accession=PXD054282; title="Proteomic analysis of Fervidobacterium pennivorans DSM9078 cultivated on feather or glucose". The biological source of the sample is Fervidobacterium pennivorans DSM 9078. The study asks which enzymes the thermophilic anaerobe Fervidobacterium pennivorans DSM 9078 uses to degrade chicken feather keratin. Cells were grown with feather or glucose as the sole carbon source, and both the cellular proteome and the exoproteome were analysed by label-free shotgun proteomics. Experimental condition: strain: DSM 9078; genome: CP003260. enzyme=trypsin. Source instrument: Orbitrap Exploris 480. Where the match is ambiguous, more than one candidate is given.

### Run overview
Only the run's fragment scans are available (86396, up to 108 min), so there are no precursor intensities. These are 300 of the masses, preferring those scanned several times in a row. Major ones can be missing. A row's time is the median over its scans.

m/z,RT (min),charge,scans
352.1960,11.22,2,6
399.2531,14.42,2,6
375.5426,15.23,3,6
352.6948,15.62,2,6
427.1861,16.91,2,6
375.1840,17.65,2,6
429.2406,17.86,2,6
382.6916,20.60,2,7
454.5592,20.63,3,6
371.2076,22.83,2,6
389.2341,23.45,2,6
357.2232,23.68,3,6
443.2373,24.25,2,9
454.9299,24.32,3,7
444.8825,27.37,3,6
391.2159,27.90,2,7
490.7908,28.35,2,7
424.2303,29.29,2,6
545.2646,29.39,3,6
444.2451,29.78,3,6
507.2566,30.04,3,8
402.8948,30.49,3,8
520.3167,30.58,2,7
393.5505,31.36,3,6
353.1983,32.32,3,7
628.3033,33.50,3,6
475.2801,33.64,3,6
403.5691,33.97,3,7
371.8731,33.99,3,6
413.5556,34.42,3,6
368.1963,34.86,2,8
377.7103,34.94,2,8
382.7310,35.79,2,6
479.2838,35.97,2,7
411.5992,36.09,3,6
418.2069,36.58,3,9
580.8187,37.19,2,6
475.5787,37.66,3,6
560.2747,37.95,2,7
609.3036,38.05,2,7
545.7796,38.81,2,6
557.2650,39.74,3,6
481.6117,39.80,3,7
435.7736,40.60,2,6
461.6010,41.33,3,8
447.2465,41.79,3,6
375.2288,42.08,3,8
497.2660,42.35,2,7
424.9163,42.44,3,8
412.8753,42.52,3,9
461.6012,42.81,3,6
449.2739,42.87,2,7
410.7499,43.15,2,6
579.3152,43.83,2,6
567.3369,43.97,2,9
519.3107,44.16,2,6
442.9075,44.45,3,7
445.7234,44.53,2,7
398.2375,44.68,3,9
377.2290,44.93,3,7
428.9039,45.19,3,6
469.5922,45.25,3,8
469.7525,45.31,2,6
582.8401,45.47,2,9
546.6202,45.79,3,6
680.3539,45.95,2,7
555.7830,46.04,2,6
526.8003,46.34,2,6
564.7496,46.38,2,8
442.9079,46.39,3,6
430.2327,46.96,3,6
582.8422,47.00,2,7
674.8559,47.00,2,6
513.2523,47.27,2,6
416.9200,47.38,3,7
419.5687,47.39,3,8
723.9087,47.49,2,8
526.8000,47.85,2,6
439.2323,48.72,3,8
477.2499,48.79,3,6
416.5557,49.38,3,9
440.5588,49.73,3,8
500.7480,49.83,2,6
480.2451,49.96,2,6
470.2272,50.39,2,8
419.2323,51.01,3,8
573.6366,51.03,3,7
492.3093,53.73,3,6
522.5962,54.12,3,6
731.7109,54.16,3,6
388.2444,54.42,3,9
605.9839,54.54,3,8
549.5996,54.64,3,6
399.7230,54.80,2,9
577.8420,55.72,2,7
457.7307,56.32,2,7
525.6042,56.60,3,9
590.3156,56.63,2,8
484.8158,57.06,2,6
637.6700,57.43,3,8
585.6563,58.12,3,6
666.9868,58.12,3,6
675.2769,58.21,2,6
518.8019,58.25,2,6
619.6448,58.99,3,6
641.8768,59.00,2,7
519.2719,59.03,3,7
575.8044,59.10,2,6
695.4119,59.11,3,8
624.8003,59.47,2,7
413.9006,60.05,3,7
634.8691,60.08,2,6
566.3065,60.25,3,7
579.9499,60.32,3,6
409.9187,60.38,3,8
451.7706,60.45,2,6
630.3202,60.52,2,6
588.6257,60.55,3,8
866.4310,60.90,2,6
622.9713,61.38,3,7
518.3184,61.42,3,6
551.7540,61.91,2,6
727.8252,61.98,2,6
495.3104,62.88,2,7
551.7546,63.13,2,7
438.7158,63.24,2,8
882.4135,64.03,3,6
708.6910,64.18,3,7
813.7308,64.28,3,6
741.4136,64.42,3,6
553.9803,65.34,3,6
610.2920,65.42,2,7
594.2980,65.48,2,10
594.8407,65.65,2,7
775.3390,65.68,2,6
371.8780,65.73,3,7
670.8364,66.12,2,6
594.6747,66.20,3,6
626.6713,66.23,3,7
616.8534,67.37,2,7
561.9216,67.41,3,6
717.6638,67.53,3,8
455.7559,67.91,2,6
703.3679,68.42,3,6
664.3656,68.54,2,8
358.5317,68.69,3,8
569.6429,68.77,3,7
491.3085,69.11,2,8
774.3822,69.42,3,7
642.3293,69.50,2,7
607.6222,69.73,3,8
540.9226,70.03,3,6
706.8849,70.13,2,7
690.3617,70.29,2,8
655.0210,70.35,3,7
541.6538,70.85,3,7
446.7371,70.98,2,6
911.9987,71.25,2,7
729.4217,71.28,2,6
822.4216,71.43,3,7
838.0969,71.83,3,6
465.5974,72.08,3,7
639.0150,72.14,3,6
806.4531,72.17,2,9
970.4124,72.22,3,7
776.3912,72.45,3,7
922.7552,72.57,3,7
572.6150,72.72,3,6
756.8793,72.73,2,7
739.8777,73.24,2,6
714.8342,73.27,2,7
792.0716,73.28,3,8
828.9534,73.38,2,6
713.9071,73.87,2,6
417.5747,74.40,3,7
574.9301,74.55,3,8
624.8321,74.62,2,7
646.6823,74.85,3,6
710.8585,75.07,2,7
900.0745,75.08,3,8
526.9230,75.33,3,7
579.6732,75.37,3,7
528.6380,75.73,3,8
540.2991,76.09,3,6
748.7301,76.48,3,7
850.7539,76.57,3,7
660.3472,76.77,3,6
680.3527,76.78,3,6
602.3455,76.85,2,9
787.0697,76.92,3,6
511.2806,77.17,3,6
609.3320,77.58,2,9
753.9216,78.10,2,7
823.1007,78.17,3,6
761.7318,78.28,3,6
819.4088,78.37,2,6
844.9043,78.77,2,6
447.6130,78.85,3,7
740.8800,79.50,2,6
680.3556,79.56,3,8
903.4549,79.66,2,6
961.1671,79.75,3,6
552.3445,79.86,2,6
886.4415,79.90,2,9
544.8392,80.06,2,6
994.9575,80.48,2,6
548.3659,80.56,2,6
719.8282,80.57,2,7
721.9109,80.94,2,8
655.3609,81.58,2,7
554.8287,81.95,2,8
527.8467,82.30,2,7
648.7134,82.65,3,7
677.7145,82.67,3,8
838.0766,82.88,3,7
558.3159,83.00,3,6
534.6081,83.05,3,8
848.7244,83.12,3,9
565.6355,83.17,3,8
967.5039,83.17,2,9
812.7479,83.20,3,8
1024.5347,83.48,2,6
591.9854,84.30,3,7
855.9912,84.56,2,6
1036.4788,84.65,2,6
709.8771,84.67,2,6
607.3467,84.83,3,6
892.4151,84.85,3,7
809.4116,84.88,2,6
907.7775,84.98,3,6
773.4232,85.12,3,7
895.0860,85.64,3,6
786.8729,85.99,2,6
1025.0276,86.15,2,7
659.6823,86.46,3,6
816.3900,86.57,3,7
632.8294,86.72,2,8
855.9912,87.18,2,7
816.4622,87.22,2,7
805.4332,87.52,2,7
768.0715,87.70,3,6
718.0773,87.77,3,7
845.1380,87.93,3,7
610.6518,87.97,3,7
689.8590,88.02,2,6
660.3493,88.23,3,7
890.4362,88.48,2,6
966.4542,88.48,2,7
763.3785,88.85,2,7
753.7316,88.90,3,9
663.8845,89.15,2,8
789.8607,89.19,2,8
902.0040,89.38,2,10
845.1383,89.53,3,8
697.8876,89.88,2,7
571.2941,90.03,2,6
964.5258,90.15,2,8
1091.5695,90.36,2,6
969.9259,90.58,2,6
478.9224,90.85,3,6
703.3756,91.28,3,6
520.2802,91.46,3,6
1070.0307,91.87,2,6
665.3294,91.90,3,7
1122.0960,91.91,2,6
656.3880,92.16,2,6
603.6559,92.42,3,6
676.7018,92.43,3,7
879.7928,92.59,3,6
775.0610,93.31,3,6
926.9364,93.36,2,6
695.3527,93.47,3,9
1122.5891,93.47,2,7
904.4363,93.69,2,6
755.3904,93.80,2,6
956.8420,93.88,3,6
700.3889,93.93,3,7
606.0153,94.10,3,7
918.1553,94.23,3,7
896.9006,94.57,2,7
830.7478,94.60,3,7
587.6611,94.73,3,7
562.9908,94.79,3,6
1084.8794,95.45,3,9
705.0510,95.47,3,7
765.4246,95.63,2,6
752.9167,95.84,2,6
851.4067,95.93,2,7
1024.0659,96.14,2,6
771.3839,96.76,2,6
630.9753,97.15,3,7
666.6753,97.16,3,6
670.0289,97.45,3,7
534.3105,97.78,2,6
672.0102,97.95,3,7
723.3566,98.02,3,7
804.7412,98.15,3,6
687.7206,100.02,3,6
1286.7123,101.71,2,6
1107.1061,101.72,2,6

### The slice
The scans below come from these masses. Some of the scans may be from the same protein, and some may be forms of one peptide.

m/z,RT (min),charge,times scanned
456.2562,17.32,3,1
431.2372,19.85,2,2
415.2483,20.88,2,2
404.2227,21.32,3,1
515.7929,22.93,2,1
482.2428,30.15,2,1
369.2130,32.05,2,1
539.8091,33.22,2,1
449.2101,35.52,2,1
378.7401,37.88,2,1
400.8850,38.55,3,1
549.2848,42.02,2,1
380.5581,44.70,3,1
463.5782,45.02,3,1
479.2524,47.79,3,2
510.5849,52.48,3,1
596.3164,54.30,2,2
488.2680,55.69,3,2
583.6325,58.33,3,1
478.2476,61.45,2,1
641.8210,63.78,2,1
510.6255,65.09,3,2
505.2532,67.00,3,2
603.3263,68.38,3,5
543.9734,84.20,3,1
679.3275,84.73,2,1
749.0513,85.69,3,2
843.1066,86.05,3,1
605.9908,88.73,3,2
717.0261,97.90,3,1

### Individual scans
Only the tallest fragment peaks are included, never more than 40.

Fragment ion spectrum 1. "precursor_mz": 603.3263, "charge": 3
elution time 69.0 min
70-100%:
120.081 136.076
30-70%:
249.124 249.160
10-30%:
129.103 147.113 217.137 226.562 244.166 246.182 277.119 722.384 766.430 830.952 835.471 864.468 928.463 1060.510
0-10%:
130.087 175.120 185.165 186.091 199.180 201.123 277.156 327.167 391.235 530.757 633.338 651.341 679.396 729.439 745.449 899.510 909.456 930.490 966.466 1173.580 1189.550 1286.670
Candidate peptides:
  FEALRYEGPGTDLIVK | 0.90
Ions assigned:
147.113  y1
246.182  y2
745.449  y7
766.430  y14^2+
830.952  y15^2+
277.119  b2
909.456  b7
966.466  b8
129.103  y1-H2O
130.087  y1-NH3
249.124  a2
120.081  F immonium
136.076  Y immonium

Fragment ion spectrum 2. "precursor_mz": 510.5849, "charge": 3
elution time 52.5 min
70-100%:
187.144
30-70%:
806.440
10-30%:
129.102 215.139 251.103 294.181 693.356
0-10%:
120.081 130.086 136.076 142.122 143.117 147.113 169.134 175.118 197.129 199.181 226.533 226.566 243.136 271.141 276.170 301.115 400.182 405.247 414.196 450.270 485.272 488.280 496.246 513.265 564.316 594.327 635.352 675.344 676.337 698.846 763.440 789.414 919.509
Candidate peptides:
  DYLNNM[Oxidation]KFEALR | 0.90
Ions assigned:
175.118  y1
488.280  y4
635.352  y5
763.440  y6
698.846  y11-H2O^2+
251.103  a2
120.081  F immonium
136.076  Y immonium
Looks chimeric with: TIIENGVFK, charge 2, m/z 510.79; its peaks: y1 147.113, b2 215.139, y2 294.181, y4 450.270, y5 564.316, y6 693.356, y7 806.440

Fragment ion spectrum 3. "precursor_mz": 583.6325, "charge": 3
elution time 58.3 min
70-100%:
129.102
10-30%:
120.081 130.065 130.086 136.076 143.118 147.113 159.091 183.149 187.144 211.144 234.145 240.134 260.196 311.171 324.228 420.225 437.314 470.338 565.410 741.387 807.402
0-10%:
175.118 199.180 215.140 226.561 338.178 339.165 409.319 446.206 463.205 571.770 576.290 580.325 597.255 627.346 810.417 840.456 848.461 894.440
Candidate peptides: not identified

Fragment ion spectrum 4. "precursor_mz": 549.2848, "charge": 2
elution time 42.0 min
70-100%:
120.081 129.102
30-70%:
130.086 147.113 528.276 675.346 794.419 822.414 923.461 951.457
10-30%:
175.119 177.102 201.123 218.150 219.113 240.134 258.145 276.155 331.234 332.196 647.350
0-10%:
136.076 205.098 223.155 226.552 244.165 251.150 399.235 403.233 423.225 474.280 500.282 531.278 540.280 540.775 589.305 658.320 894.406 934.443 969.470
Candidate peptides:
  RIEEFFEK | 0.99
Ions assigned:
147.113  y1
276.155  y2
423.225  y3
399.235  b3
528.276  b4
675.346  b5
822.414  b6
951.457  b7
129.102  y1-H2O
130.086  y1-NH3
258.145  y2-H2O
658.320  b5-NH3
500.282  a4
647.350  a5
794.419  a6
923.461  a7
540.280  precursor-H2O^2+
540.775  precursor-NH3^2+
120.081  F immonium

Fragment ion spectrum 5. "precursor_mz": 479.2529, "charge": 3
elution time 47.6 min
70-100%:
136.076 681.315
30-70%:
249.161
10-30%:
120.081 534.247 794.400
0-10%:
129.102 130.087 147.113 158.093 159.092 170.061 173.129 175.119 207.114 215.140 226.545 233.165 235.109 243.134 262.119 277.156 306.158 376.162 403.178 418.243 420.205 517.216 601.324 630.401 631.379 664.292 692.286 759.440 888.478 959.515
Candidate peptides:
  AYLEAEEVIRDK | 0.99
Ions assigned:
147.113  y1
418.243  y3
630.401  y5
759.440  y6
888.478  y7
959.515  y8
601.324  y10^2+
235.109  b2
129.102  y1-H2O
130.087  y1-NH3
207.114  a2
136.076  Y immonium
Looks chimeric with: YIFNNMR, charge 2, m/z 479.23; its peaks: y1 175.119, b2 277.156, y2 306.158, y3 420.205, y4 534.247, y5 681.315, y6 794.400

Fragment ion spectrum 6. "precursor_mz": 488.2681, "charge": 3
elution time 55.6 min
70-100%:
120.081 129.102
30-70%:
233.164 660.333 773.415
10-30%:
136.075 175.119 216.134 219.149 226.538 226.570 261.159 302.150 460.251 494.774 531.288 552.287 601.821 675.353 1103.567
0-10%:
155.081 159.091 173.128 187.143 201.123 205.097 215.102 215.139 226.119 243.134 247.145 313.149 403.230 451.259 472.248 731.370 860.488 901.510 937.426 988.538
Candidate peptides:
  IFVDSKLEQLDR | 0.99
Ions assigned:
175.119  y1
403.230  y3
531.288  y4
660.333  y5
773.415  y6
901.510  y7
451.259  y7^2+
988.538  y8
494.774  y8^2+
1103.567  y9
552.287  y9^2+
601.821  y10^2+
675.353  y11^2+
261.159  b2
233.164  a2
215.102  int(VD)
215.139  int(LE-CO)
216.134  int(SK)
219.149  int(FV-CO)
243.134  int(LE)
247.145  int(FV)
120.081  F immonium

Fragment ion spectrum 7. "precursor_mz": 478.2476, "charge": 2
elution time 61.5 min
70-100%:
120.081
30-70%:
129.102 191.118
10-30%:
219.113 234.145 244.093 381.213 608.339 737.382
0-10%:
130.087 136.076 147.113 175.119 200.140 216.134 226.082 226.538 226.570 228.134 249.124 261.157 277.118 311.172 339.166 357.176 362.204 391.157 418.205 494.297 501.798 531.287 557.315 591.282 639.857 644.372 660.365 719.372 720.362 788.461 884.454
Candidate peptides:
  AFENIFSK | 0.99
Ions assigned:
147.113  y1
234.145  y2
381.213  y3
494.297  y4
608.339  y5
737.382  y6
884.454  y7
219.113  b2
129.102  y1-H2O
130.087  y1-NH3
216.134  y2-H2O
719.372  y6-H2O
720.362  y6-NH3
191.118  a2
200.140  int(NI-CO)
226.082  int(EN-H2O)
228.134  int(NI)
244.093  int(EN)
249.124  int(FE-CO)
277.118  int(FE)
339.166  int(ENI-H2O)
357.176  int(ENI)
120.081  F immonium

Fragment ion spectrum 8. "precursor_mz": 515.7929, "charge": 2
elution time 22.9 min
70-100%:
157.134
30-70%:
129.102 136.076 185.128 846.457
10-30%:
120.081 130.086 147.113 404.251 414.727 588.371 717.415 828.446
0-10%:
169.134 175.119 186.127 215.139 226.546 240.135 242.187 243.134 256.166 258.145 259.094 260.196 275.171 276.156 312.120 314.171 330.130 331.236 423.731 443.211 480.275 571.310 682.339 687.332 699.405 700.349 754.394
Candidate peptides:
  ALEEALKEK | 0.99
Ions assigned:
147.113  y1
276.156  y2
404.251  y3
588.371  y5
717.415  y6
846.457  y7
423.731  y7^2+
480.275  y8^2+
185.128  b2
314.171  b3
443.211  b4
129.102  y1-H2O
130.086  y1-NH3
258.145  y2-H2O
699.405  y6-H2O
828.446  y7-H2O
414.727  y7-H2O^2+
157.134  a2
215.139  int(LE-CO)
242.187  int(LK)
243.134  int(LE)
259.094  int(EE)
312.120  int(EEA-H2O)
330.130  int(EEA)

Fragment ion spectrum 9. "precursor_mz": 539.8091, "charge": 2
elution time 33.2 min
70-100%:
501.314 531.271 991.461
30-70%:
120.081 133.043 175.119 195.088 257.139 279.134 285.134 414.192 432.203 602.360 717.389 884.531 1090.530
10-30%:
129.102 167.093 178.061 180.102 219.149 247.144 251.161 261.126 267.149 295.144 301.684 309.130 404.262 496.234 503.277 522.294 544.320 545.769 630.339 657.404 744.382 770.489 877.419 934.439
Candidate peptides:
  GHNLLQAVAR | 0.99
Ions assigned:
175.119  y1
544.320  y5
657.404  y6
770.489  y7
884.531  y8
195.088  b2
309.130  b3
167.093  a2

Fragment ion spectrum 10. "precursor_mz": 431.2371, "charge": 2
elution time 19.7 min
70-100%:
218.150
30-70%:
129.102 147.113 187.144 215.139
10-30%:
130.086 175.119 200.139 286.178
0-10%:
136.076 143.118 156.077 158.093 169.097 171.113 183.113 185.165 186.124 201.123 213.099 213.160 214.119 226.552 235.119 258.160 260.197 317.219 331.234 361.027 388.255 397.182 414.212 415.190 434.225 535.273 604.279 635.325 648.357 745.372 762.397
Candidate peptides:
  VNITGTEK | 0.99
Ions assigned:
147.113  y1
434.225  y4
535.273  y5
648.357  y6
762.397  y7
214.119  b2
129.102  y1-H2O
130.086  y1-NH3
745.372  y7-NH3
186.124  a2

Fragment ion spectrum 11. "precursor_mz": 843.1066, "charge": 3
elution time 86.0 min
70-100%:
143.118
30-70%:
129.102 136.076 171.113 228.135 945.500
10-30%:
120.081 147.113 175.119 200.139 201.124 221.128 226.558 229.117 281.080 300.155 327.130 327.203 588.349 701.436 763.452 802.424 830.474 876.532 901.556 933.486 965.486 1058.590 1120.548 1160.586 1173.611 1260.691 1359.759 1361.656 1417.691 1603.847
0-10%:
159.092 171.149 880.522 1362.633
Candidate peptides:
  HLKEALAIYADEDIDEISQVVR | 0.90
Ions assigned:
175.119  y1
588.349  y5
701.436  y6
830.474  y7
945.500  y8
1058.590  y9
1173.611  y10
1417.691  y12
763.452  b7
876.532  b8
327.203  int(QVV)
136.076  Y immonium

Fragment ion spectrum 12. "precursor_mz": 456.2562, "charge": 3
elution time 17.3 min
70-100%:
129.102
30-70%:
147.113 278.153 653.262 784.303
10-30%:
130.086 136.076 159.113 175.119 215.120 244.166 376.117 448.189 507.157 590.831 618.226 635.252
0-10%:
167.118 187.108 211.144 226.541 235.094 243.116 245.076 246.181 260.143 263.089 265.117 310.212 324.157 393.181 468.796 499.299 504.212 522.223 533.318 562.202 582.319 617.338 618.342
Candidate peptides:
  SVDELKLNHRR | 0.85
  other | 0.15
Ions assigned:
175.119  y1
582.319  y4
468.796  y7^2+
533.318  y8^2+
590.831  y9^2+
187.108  b2
159.113  a2
Looks chimeric with: KMMEDMK, charge 2, m/z 456.70; its peaks: y1 147.113, b2 260.143, y2 278.153, y3 393.181, y4 522.223, b5 635.252, y5 653.262, y6 784.303

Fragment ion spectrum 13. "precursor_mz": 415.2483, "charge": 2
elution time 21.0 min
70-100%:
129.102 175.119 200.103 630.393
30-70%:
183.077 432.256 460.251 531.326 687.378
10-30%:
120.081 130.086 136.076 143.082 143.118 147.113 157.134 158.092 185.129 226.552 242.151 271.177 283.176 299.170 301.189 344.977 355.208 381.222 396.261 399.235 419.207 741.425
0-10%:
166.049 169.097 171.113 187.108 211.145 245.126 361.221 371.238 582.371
Candidate peptides:
  AQVVAVSR | 0.99
Ions assigned:
175.119  y1
361.221  y3
432.256  y4
531.326  y5
630.393  y6
200.103  b2
299.170  b3
158.092  y1-NH3
245.126  y2-NH3
741.425  y7-NH3
183.077  b2-NH3
271.177  a3
143.118  int(VA-CO)
169.097  int(VS-H2O)
171.113  int(VA)
187.108  int(VS)

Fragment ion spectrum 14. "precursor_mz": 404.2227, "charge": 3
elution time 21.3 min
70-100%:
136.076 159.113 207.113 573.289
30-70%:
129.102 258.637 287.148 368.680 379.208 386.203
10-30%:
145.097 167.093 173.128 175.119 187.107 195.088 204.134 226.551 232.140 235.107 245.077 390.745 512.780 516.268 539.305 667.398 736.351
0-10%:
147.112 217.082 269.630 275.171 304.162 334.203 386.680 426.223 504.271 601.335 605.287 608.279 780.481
Compared with scan 12, the neutral mass is about 156.10 Da lighter. Shared peaks include scan 12's b2 and y1. Shifted by that mass, divided by the ion's charge: scan 12's y4 to 426.223 (y3 here), y7^2+ to 390.745 (y6^2+ here), y9^2+ to 512.780 (y8^2+ here).
Candidate peptides:
  SVDELKLNHR | 0.99
Ions assigned:
175.119  y1
426.223  y3
539.305  y4
667.398  y5
334.203  y5^2+
780.481  y6
390.745  y6^2+
512.780  y8^2+
187.107  b2
504.271  y8-NH3^2+
159.113  a2

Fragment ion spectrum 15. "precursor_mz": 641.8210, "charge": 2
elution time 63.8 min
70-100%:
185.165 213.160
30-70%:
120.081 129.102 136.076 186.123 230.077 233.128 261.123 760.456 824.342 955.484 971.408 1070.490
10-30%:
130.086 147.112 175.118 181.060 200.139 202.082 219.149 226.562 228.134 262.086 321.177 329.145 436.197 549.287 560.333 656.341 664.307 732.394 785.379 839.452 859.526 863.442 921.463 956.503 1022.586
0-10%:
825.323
Candidate peptides:
  LVVFC[Carbamidomethyl]DIDSSK | 0.99
Ions assigned:
147.112  y1
321.177  y3
436.197  y4
549.287  y5
664.307  y6
824.342  y7
971.408  y8
1070.490  y9
213.160  b2
129.102  y1-H2O
130.086  y1-NH3
185.165  a2
120.081  F immonium

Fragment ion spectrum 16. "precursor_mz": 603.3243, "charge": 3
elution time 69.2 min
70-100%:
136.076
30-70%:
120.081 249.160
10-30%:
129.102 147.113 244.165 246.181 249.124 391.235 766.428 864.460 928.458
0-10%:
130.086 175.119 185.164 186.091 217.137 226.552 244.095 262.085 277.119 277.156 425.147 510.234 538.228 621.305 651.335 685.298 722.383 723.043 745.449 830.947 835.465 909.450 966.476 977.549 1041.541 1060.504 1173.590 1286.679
Same precursor as scan 1 and at about the same time. Shared peaks include that scan's b2, b7, b8, y1, y2, y7, y14^2+ and y15^2+.
Candidate peptides:
  FEALRYEGPGTDLIVK | 0.90
Ions assigned:
147.113  y1
246.181  y2
745.449  y7
766.428  y14^2+
830.947  y15^2+
277.119  b2
909.450  b7
966.476  b8
129.102  y1-H2O
130.086  y1-NH3
249.124  a2
120.081  F immonium
136.076  Y immonium

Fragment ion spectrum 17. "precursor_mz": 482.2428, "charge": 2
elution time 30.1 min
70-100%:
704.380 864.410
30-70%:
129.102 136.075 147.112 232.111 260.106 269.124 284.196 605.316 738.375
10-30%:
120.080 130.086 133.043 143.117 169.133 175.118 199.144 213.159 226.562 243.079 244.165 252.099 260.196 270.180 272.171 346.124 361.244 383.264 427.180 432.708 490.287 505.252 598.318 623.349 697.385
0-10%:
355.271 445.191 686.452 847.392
Candidate peptides:
  VC[Carbamidomethyl]VDETLK | 0.99
Ions assigned:
147.112  y1
260.196  y2
361.244  y3
490.287  y4
605.316  y5
704.380  y6
864.410  y7
432.708  y7^2+
260.106  b2
129.102  y1-H2O
130.086  y1-NH3
847.392  y7-NH3
232.111  a2
346.124  int(DET)
445.191  int(VDET)
133.043  C(cam) immonium

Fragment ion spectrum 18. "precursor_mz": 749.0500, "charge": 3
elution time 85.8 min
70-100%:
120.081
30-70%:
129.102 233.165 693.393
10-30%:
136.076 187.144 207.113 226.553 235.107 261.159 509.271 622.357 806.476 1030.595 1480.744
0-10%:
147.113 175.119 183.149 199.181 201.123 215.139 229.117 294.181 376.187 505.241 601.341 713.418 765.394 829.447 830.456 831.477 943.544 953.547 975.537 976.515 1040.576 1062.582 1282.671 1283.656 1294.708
Candidate peptides:
  FIDFKNPDNNSFIAISQFK | 0.99
Ions assigned:
147.113  y1
294.181  y2
509.271  y4
622.357  y5
693.393  y6
806.476  y7
953.547  y8
1040.576  y9
1480.744  y13
261.159  b2
376.187  b3
765.394  b6
129.102  y1-H2O
505.241  b4-H2O
233.165  a2
201.123  int(IS)
207.113  int(SF-CO)
229.117  int(ID)
235.107  int(SF)
120.081  F immonium

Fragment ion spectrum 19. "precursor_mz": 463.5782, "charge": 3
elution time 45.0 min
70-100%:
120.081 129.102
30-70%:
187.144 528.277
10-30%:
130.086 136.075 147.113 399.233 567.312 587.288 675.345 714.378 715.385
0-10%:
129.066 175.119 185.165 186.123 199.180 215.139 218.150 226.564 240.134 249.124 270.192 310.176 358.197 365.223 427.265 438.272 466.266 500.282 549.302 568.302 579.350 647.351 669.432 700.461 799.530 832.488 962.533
Against scan 4, this peptide measures about 291.16 Da heavier. Recurring here: that scan's b3, b4, b5 and y1. Shifted by that mass: that scan's y2 to 567.312 (y4 here), y3 to 714.378 (y5 here).
Candidate peptides:
  RIEEFFEKYK | 0.99
Ions assigned:
147.113  y1
310.176  y2
438.272  y3
567.312  y4
714.378  y5
270.192  b2
399.233  b3
528.277  b4
675.345  b5
129.102  y1-H2O
130.086  y1-NH3
549.302  y4-H2O
500.282  a4
647.351  a5
120.081  F immonium
136.075  Y immonium

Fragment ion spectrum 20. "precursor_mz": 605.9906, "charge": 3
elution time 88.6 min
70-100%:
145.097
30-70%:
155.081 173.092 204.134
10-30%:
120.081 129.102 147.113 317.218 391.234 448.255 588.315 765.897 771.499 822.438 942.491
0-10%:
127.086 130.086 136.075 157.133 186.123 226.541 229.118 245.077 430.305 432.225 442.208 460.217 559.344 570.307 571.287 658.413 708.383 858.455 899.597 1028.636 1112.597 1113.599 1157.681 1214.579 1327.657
Candidate peptides:
  TAIDEEEEKLVELIGK | 0.99
Ions assigned:
147.113  y1
204.134  y2
317.218  y3
430.305  y4
559.344  y5
658.413  y6
771.499  y7
899.597  y8
1028.636  y9
1157.681  y10
708.383  y12^2+
765.897  y13^2+
822.438  y14^2+
173.092  b2
129.102  y1-H2O
130.086  y1-NH3
186.123  y2-H2O
155.081  b2-H2O
145.097  a2
229.118  int(ID)
245.077  int(DE)

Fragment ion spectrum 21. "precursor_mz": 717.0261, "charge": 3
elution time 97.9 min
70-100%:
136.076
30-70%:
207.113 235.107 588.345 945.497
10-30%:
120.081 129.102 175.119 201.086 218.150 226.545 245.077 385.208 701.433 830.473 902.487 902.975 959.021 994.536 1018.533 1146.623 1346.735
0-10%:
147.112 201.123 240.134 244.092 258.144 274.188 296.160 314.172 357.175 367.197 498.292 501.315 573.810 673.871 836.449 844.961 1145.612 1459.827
Against scan 11, the neutral mass is about 378.24 Da lighter. The peaks in common include that scan's y1, y5, y6, y7 and y8. Shifted by that mass: scan 11's b7 to 385.208 (b4 here), b8 to 498.292 (b5 here).
Candidate peptides:
  EALAIYADEDIDEISQVVR | 0.99
Ions assigned:
175.119  y1
274.188  y2
501.315  y4
588.345  y5
701.433  y6
830.473  y7
945.497  y8
201.086  b2
314.172  b3
385.208  b4
498.292  b5
296.160  b3-H2O
367.197  b4-H2O
201.123  int(IS)
207.113  int(YA-CO)
235.107  int(YA)
245.077  int(DE)
136.076  Y immonium

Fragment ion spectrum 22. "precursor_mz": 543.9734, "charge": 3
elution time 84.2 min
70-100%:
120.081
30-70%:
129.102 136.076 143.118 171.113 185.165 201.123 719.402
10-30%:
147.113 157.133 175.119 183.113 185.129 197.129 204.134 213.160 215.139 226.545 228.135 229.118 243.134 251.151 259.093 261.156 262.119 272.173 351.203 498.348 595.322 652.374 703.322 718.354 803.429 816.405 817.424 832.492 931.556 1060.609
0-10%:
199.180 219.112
Candidate peptides:
  EVVLEEVLSESLKR | 0.99
Ions assigned:
175.119  y1
719.402  y6
832.492  y7
931.556  y8
1060.609  y9
595.322  y10^2+
229.118  b2
351.203  y6-H2O^2+
201.123  a2
Looks chimeric with: SKGTAEEIVGYFFGK, charge 3, m/z 544.95; its peaks: y1 147.113, y2 204.134, b7 703.322, y6 718.354, b8 816.405, y7 817.424

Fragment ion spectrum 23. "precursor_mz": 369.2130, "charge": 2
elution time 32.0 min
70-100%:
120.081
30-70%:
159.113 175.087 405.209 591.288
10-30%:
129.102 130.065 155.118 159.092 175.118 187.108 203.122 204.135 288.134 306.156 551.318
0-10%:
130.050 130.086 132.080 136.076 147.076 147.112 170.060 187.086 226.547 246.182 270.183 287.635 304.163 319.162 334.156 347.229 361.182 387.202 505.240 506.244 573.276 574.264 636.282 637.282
Candidate peptides:
  SVGFTVK | 0.95
Ions assigned:
147.112  y1
246.182  y2
347.229  y3
551.318  y5
187.108  b2
129.102  y1-H2O
130.086  y1-NH3
159.113  a2
304.163  int(VGF)
120.081  F immonium

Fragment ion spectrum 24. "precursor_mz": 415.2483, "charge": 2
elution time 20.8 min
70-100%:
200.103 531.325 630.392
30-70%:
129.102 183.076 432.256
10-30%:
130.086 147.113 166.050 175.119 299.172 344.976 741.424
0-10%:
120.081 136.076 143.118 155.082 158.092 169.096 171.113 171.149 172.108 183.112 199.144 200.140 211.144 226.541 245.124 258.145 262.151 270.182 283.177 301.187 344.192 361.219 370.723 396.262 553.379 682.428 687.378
Same precursor as scan 13 and at about the same time. The peaks in common include that scan's b2, b3, y1, y3, y4, y5 and y6.
Candidate peptides:
  AQVVAVSR | 0.99
Ions assigned:
175.119  y1
262.151  y2
361.219  y3
432.256  y4
531.325  y5
630.392  y6
200.103  b2
299.172  b3
158.092  y1-NH3
245.124  y2-NH3
344.192  y3-NH3
741.424  y7-NH3
370.723  y7-H2O^2+
183.076  b2-NH3
172.108  a2
143.118  int(VA-CO)
171.113  int(VA)
171.149  int(VV-CO)
199.144  int(VV)
258.145  int(AVS)
270.182  int(VVA)

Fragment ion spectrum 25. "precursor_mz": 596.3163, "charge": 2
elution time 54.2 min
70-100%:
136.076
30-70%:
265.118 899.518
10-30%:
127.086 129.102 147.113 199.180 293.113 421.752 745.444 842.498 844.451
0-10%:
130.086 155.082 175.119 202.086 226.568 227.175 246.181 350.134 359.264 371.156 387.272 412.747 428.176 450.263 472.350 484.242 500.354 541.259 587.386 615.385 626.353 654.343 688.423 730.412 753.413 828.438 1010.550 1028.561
Against scan 16, the neutral mass is about 616.33 Da lighter. The peaks in common include scan 16's y1, y2 and y7. Moved by the same mass: that scan's b7 to 293.113 (b2 here), b8 to 350.134 (b3 here).
Candidate peptides:
  YEGPGTDLIVK | 0.99
Ions assigned:
147.113  y1
246.181  y2
359.264  y3
472.350  y4
688.423  y6
745.444  y7
842.498  y8
421.752  y8^2+
899.518  y9
450.263  y9^2+
1028.561  y10
293.113  b2
350.134  b3
129.102  y1-H2O
130.086  y1-NH3
412.747  y8-H2O^2+
1010.550  y10-H2O
265.118  a2
127.086  int(GP-CO)
155.082  int(GP)
199.180  int(LI-CO)
227.175  int(LI)
371.156  int(PGTD)
484.242  int(PGTDL)
136.076  Y immonium

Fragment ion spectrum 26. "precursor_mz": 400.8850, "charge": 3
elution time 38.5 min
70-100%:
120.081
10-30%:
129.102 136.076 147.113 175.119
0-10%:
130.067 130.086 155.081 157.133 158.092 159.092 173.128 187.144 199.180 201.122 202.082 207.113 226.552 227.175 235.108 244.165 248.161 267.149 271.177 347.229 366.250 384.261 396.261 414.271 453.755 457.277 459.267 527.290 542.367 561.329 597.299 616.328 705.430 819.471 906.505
Candidate peptides:
  FFSNYKGPIK | 0.99
Ions assigned:
147.113  y1
414.271  y4
542.367  y5
705.430  y6
819.471  y7
906.505  y8
453.755  y8^2+
527.290  y9^2+
129.102  y1-H2O
130.086  y1-NH3
396.261  y4-H2O
267.149  a2
155.081  int(GP)
202.082  int(SN)
207.113  int(FS-CO)
235.108  int(FS)
120.081  F immonium
136.076  Y immonium

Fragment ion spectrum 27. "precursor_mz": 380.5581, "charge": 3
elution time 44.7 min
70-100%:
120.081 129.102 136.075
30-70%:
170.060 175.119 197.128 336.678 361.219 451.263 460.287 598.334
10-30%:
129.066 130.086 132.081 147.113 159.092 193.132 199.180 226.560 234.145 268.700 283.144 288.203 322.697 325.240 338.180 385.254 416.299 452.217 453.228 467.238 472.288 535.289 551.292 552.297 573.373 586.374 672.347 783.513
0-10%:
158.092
Candidate peptides:
  QILIHGMLSK | 0.80
  other | 0.20
Ions assigned:
147.113  y1
234.145  y2
535.289  y5
672.347  y6
336.678  y6^2+
129.102  y1-H2O
130.086  y1-NH3
322.697  b6-H2O^2+

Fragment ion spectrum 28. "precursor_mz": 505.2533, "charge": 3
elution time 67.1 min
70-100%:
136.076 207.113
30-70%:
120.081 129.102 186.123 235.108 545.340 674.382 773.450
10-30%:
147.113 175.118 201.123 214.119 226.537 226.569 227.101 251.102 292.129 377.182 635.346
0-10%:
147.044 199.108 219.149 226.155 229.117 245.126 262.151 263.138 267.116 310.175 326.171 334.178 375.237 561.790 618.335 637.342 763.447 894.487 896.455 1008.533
Against scan 2, the neutral mass is about 15.99 Da lighter. Recurring here: scan 2's y1, y5 and y6.
Candidate peptides:
  DYLNNMKFEALR | 0.99
Ions assigned:
175.118  y1
635.346  y5
763.447  y6
894.487  y7
1008.533  y8
561.790  y9^2+
618.335  y10^2+
251.102  a2
120.081  F immonium
136.076  Y immonium

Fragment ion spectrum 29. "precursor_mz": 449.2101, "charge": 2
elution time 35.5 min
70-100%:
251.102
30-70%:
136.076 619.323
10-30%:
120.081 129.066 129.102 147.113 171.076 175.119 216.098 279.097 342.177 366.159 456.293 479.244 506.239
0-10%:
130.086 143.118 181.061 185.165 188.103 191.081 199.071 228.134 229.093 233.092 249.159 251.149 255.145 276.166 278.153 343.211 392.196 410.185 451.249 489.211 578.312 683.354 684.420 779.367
Against scan 28, the neutral mass is about 616.33 Da lighter. Moved by the same mass: that scan's y6 to 147.113 (y1 here), y7 to 278.153 (y2 here), y8 to 392.196 (y3 here).
Candidate peptides:
  DYLNNMK | 0.99
Ions assigned:
147.113  y1
278.153  y2
392.196  y3
506.239  y4
619.323  y5
279.097  b2
129.102  y1-H2O
130.086  y1-NH3
489.211  y4-NH3
251.102  a2
228.134  int(LN)
229.093  int(NN)
342.177  int(LNN)
136.076  Y immonium

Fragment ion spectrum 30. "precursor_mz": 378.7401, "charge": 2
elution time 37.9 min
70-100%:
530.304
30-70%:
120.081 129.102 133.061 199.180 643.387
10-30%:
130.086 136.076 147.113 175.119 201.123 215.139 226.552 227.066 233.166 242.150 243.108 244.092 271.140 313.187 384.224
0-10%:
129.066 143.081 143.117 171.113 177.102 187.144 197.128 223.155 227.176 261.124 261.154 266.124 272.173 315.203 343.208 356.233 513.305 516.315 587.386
Candidate peptides:
  LLGANLR | 0.85
  other | 0.15
Ions assigned:
175.119  y1
530.304  y5
643.387  y6
227.176  b2
199.180  a2
242.150  int(LGA)
243.108  int(GAN)

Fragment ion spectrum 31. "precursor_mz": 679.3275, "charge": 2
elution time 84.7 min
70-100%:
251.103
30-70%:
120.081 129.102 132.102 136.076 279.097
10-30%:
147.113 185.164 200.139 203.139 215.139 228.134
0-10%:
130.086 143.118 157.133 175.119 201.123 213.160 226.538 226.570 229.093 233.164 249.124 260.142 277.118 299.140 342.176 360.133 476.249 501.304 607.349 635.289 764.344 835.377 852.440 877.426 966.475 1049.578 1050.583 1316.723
Compared with scan 29, the neutral mass is about 460.23 Da heavier. Shared peaks include scan 29's b2. Shifted by that mass: that scan's y1 to 607.349 (y5 here), y3 to 852.440 (y7 here), y4 to 966.475 (y8 here).
Candidate peptides:
  DYLNNMKFEAL | 0.99
Ions assigned:
132.102  y1
203.139  y2
607.349  y5
852.440  y7
966.475  y8
279.097  b2
251.103  a2
200.139  int(LN-CO)
228.134  int(LN)
229.093  int(NN)
249.124  int(FE-CO)
260.142  int(MK)
277.118  int(FE)
342.176  int(LNN)
360.133  int(NNM)
476.249  int(KFEA)
120.081  F immonium
136.076  Y immonium

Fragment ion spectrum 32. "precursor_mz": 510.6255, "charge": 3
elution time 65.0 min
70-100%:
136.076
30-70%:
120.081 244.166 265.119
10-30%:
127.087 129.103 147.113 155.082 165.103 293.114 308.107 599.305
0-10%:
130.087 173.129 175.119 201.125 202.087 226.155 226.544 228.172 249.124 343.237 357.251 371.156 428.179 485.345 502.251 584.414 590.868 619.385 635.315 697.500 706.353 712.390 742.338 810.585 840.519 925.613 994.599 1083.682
Against scan 25, the neutral mass is about 338.24 Da heavier. Recurring here: that scan's b2 and y1. Moved by the same mass, divided by the ion's charge: that scan's y2 to 584.414 (y5 here), y3 to 697.500 (y6 here), y4 to 810.585 (y7 here), y7 to 1083.682 (y10 here), y8^2+ to 590.868 (y11^2+ here).
Candidate peptides:
  YEGPGTDLIVKLPK | 0.99
Ions assigned:
147.113  y1
244.166  y2
357.251  y3
485.345  y4
584.414  y5
697.500  y6
810.585  y7
925.613  y8
1083.682  y10
590.868  y11^2+
619.385  y12^2+
293.114  b2
129.103  y1-H2O
130.087  y1-NH3
226.155  y2-H2O
265.119  a2
127.087  int(GP-CO)
155.082  int(GP)
228.172  int(VK)
371.156  int(PGTD)
136.076  Y immonium

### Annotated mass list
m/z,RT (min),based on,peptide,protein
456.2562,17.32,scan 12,SVDELKLNHRR,Type I restriction enzyme endonuclease subunit (H9UAZ7)
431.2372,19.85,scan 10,VNITGTEK,Type I restriction enzyme endonuclease subunit (H9UAZ7)
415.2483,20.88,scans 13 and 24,AQVVAVSR,Type I restriction enzyme endonuclease subunit (H9UAZ7)
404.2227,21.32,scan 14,SVDELKLNHR,Type I restriction enzyme endonuclease subunit (H9UAZ7)
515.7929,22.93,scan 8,ALEEALKEK,Type I restriction enzyme endonuclease subunit (H9UAZ7)
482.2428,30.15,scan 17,VC[Carbamidomethyl]VDETLK,"Phosphatase, C-terminal domain of histone macro H2A1 like protein (H9UAI3)"
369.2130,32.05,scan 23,SVGFTVK,Type I restriction enzyme endonuclease subunit (H9UAZ7)
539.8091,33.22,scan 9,GHNLLQAVAR,Type I restriction enzyme endonuclease subunit (H9UAZ7)
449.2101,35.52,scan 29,DYLNNMK,Leucyl aminopeptidase (Aminopeptidase T) (H9UC08)
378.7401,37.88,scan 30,LLGANLR,Type I restriction enzyme endonuclease subunit (H9UAZ7)
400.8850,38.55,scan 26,FFSNYKGPIK,"Phosphatase, C-terminal domain of histone macro H2A1 like protein (H9UAI3)"
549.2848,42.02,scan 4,RIEEFFEK,Type I restriction enzyme endonuclease subunit (H9UAZ7)
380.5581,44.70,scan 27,QILIHGMLSK (uncertain),"Type I restriction enzyme endonuclease subunit (H9UAZ7), if the peptide is right"
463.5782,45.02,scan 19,RIEEFFEKYK,Type I restriction enzyme endonuclease subunit (H9UAZ7)
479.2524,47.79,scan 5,AYLEAEEVIRDK,Type I restriction enzyme endonuclease subunit (H9UAZ7)
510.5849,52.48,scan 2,DYLNNM[Oxidation]KFEALR,Leucyl aminopeptidase (Aminopeptidase T) (H9UC08)
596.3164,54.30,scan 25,YEGPGTDLIVK,Leucyl aminopeptidase (Aminopeptidase T) (H9UC08)
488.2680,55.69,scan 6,IFVDSKLEQLDR,Uncharacterized protein (H9UEQ6)
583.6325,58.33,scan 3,not assigned,-
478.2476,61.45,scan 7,AFENIFSK,"Phosphatase, C-terminal domain of histone macro H2A1 like protein (H9UAI3)"
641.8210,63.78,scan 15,LVVFC[Carbamidomethyl]DIDSSK,"Phosphatase, C-terminal domain of histone macro H2A1 like protein (H9UAI3)"
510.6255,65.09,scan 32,YEGPGTDLIVKLPK,Leucyl aminopeptidase (Aminopeptidase T) (H9UC08)
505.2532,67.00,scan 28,DYLNNMKFEALR,Leucyl aminopeptidase (Aminopeptidase T) (H9UC08)
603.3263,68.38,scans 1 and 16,FEALRYEGPGTDLIVK,Leucyl aminopeptidase (Aminopeptidase T) (H9UC08)
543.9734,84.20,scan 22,EVVLEEVLSESLKR,Type I restriction enzyme endonuclease subunit (H9UAZ7)
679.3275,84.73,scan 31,DYLNNMKFEAL,Leucyl aminopeptidase (Aminopeptidase T) (H9UC08)
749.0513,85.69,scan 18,FIDFKNPDNNSFIAISQFK,Type I restriction enzyme endonuclease subunit (H9UAZ7)
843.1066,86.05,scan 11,HLKEALAIYADEDIDEISQVVR,Type I restriction enzyme endonuclease subunit (H9UAZ7)
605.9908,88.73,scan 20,TAIDEEEEKLVELIGK,Uncharacterized protein (H9UEQ6)
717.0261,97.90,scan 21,EALAIYADEDIDEISQVVR,Type I restriction enzyme endonuclease subunit (H9UAZ7)

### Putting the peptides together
- Scans 1, 2, 16, 25, 28, 29, 31 and 32: 6 peptides of Leucyl aminopeptidase (Aminopeptidase T) (Ferpe_0941, H9UC08). These scans cover residues 193-218 of its 398 residues.
- Scans 4, 5, 8, 9, 10, 11, 12, 13, 14, 18, 19, 21, 22, 23, 24 and 30: 15 peptides of Type I restriction enzyme endonuclease subunit (Ferpe_0555, H9UAZ7). These scans cover residues 63-76, 133-159, 374-380, 439-445, 533-544, 563-570, 579-587, 684-693, 715-736 and 741-760 of its 1068 residues. Scan 27 may belong here too.
- Scans 6 and 20: 2 peptides of Uncharacterized protein (Ferpe_1950, H9UEQ6). These scans cover residues 35-50 and 53-64 of its 225 residues.
- Scans 7, 15, 17 and 26: 4 peptides of Phosphatase, C-terminal domain of histone macro H2A1 like protein (Ferpe_0386, H9UAI3). These scans cover residues 110-117 and 146-174 of its 192 residues.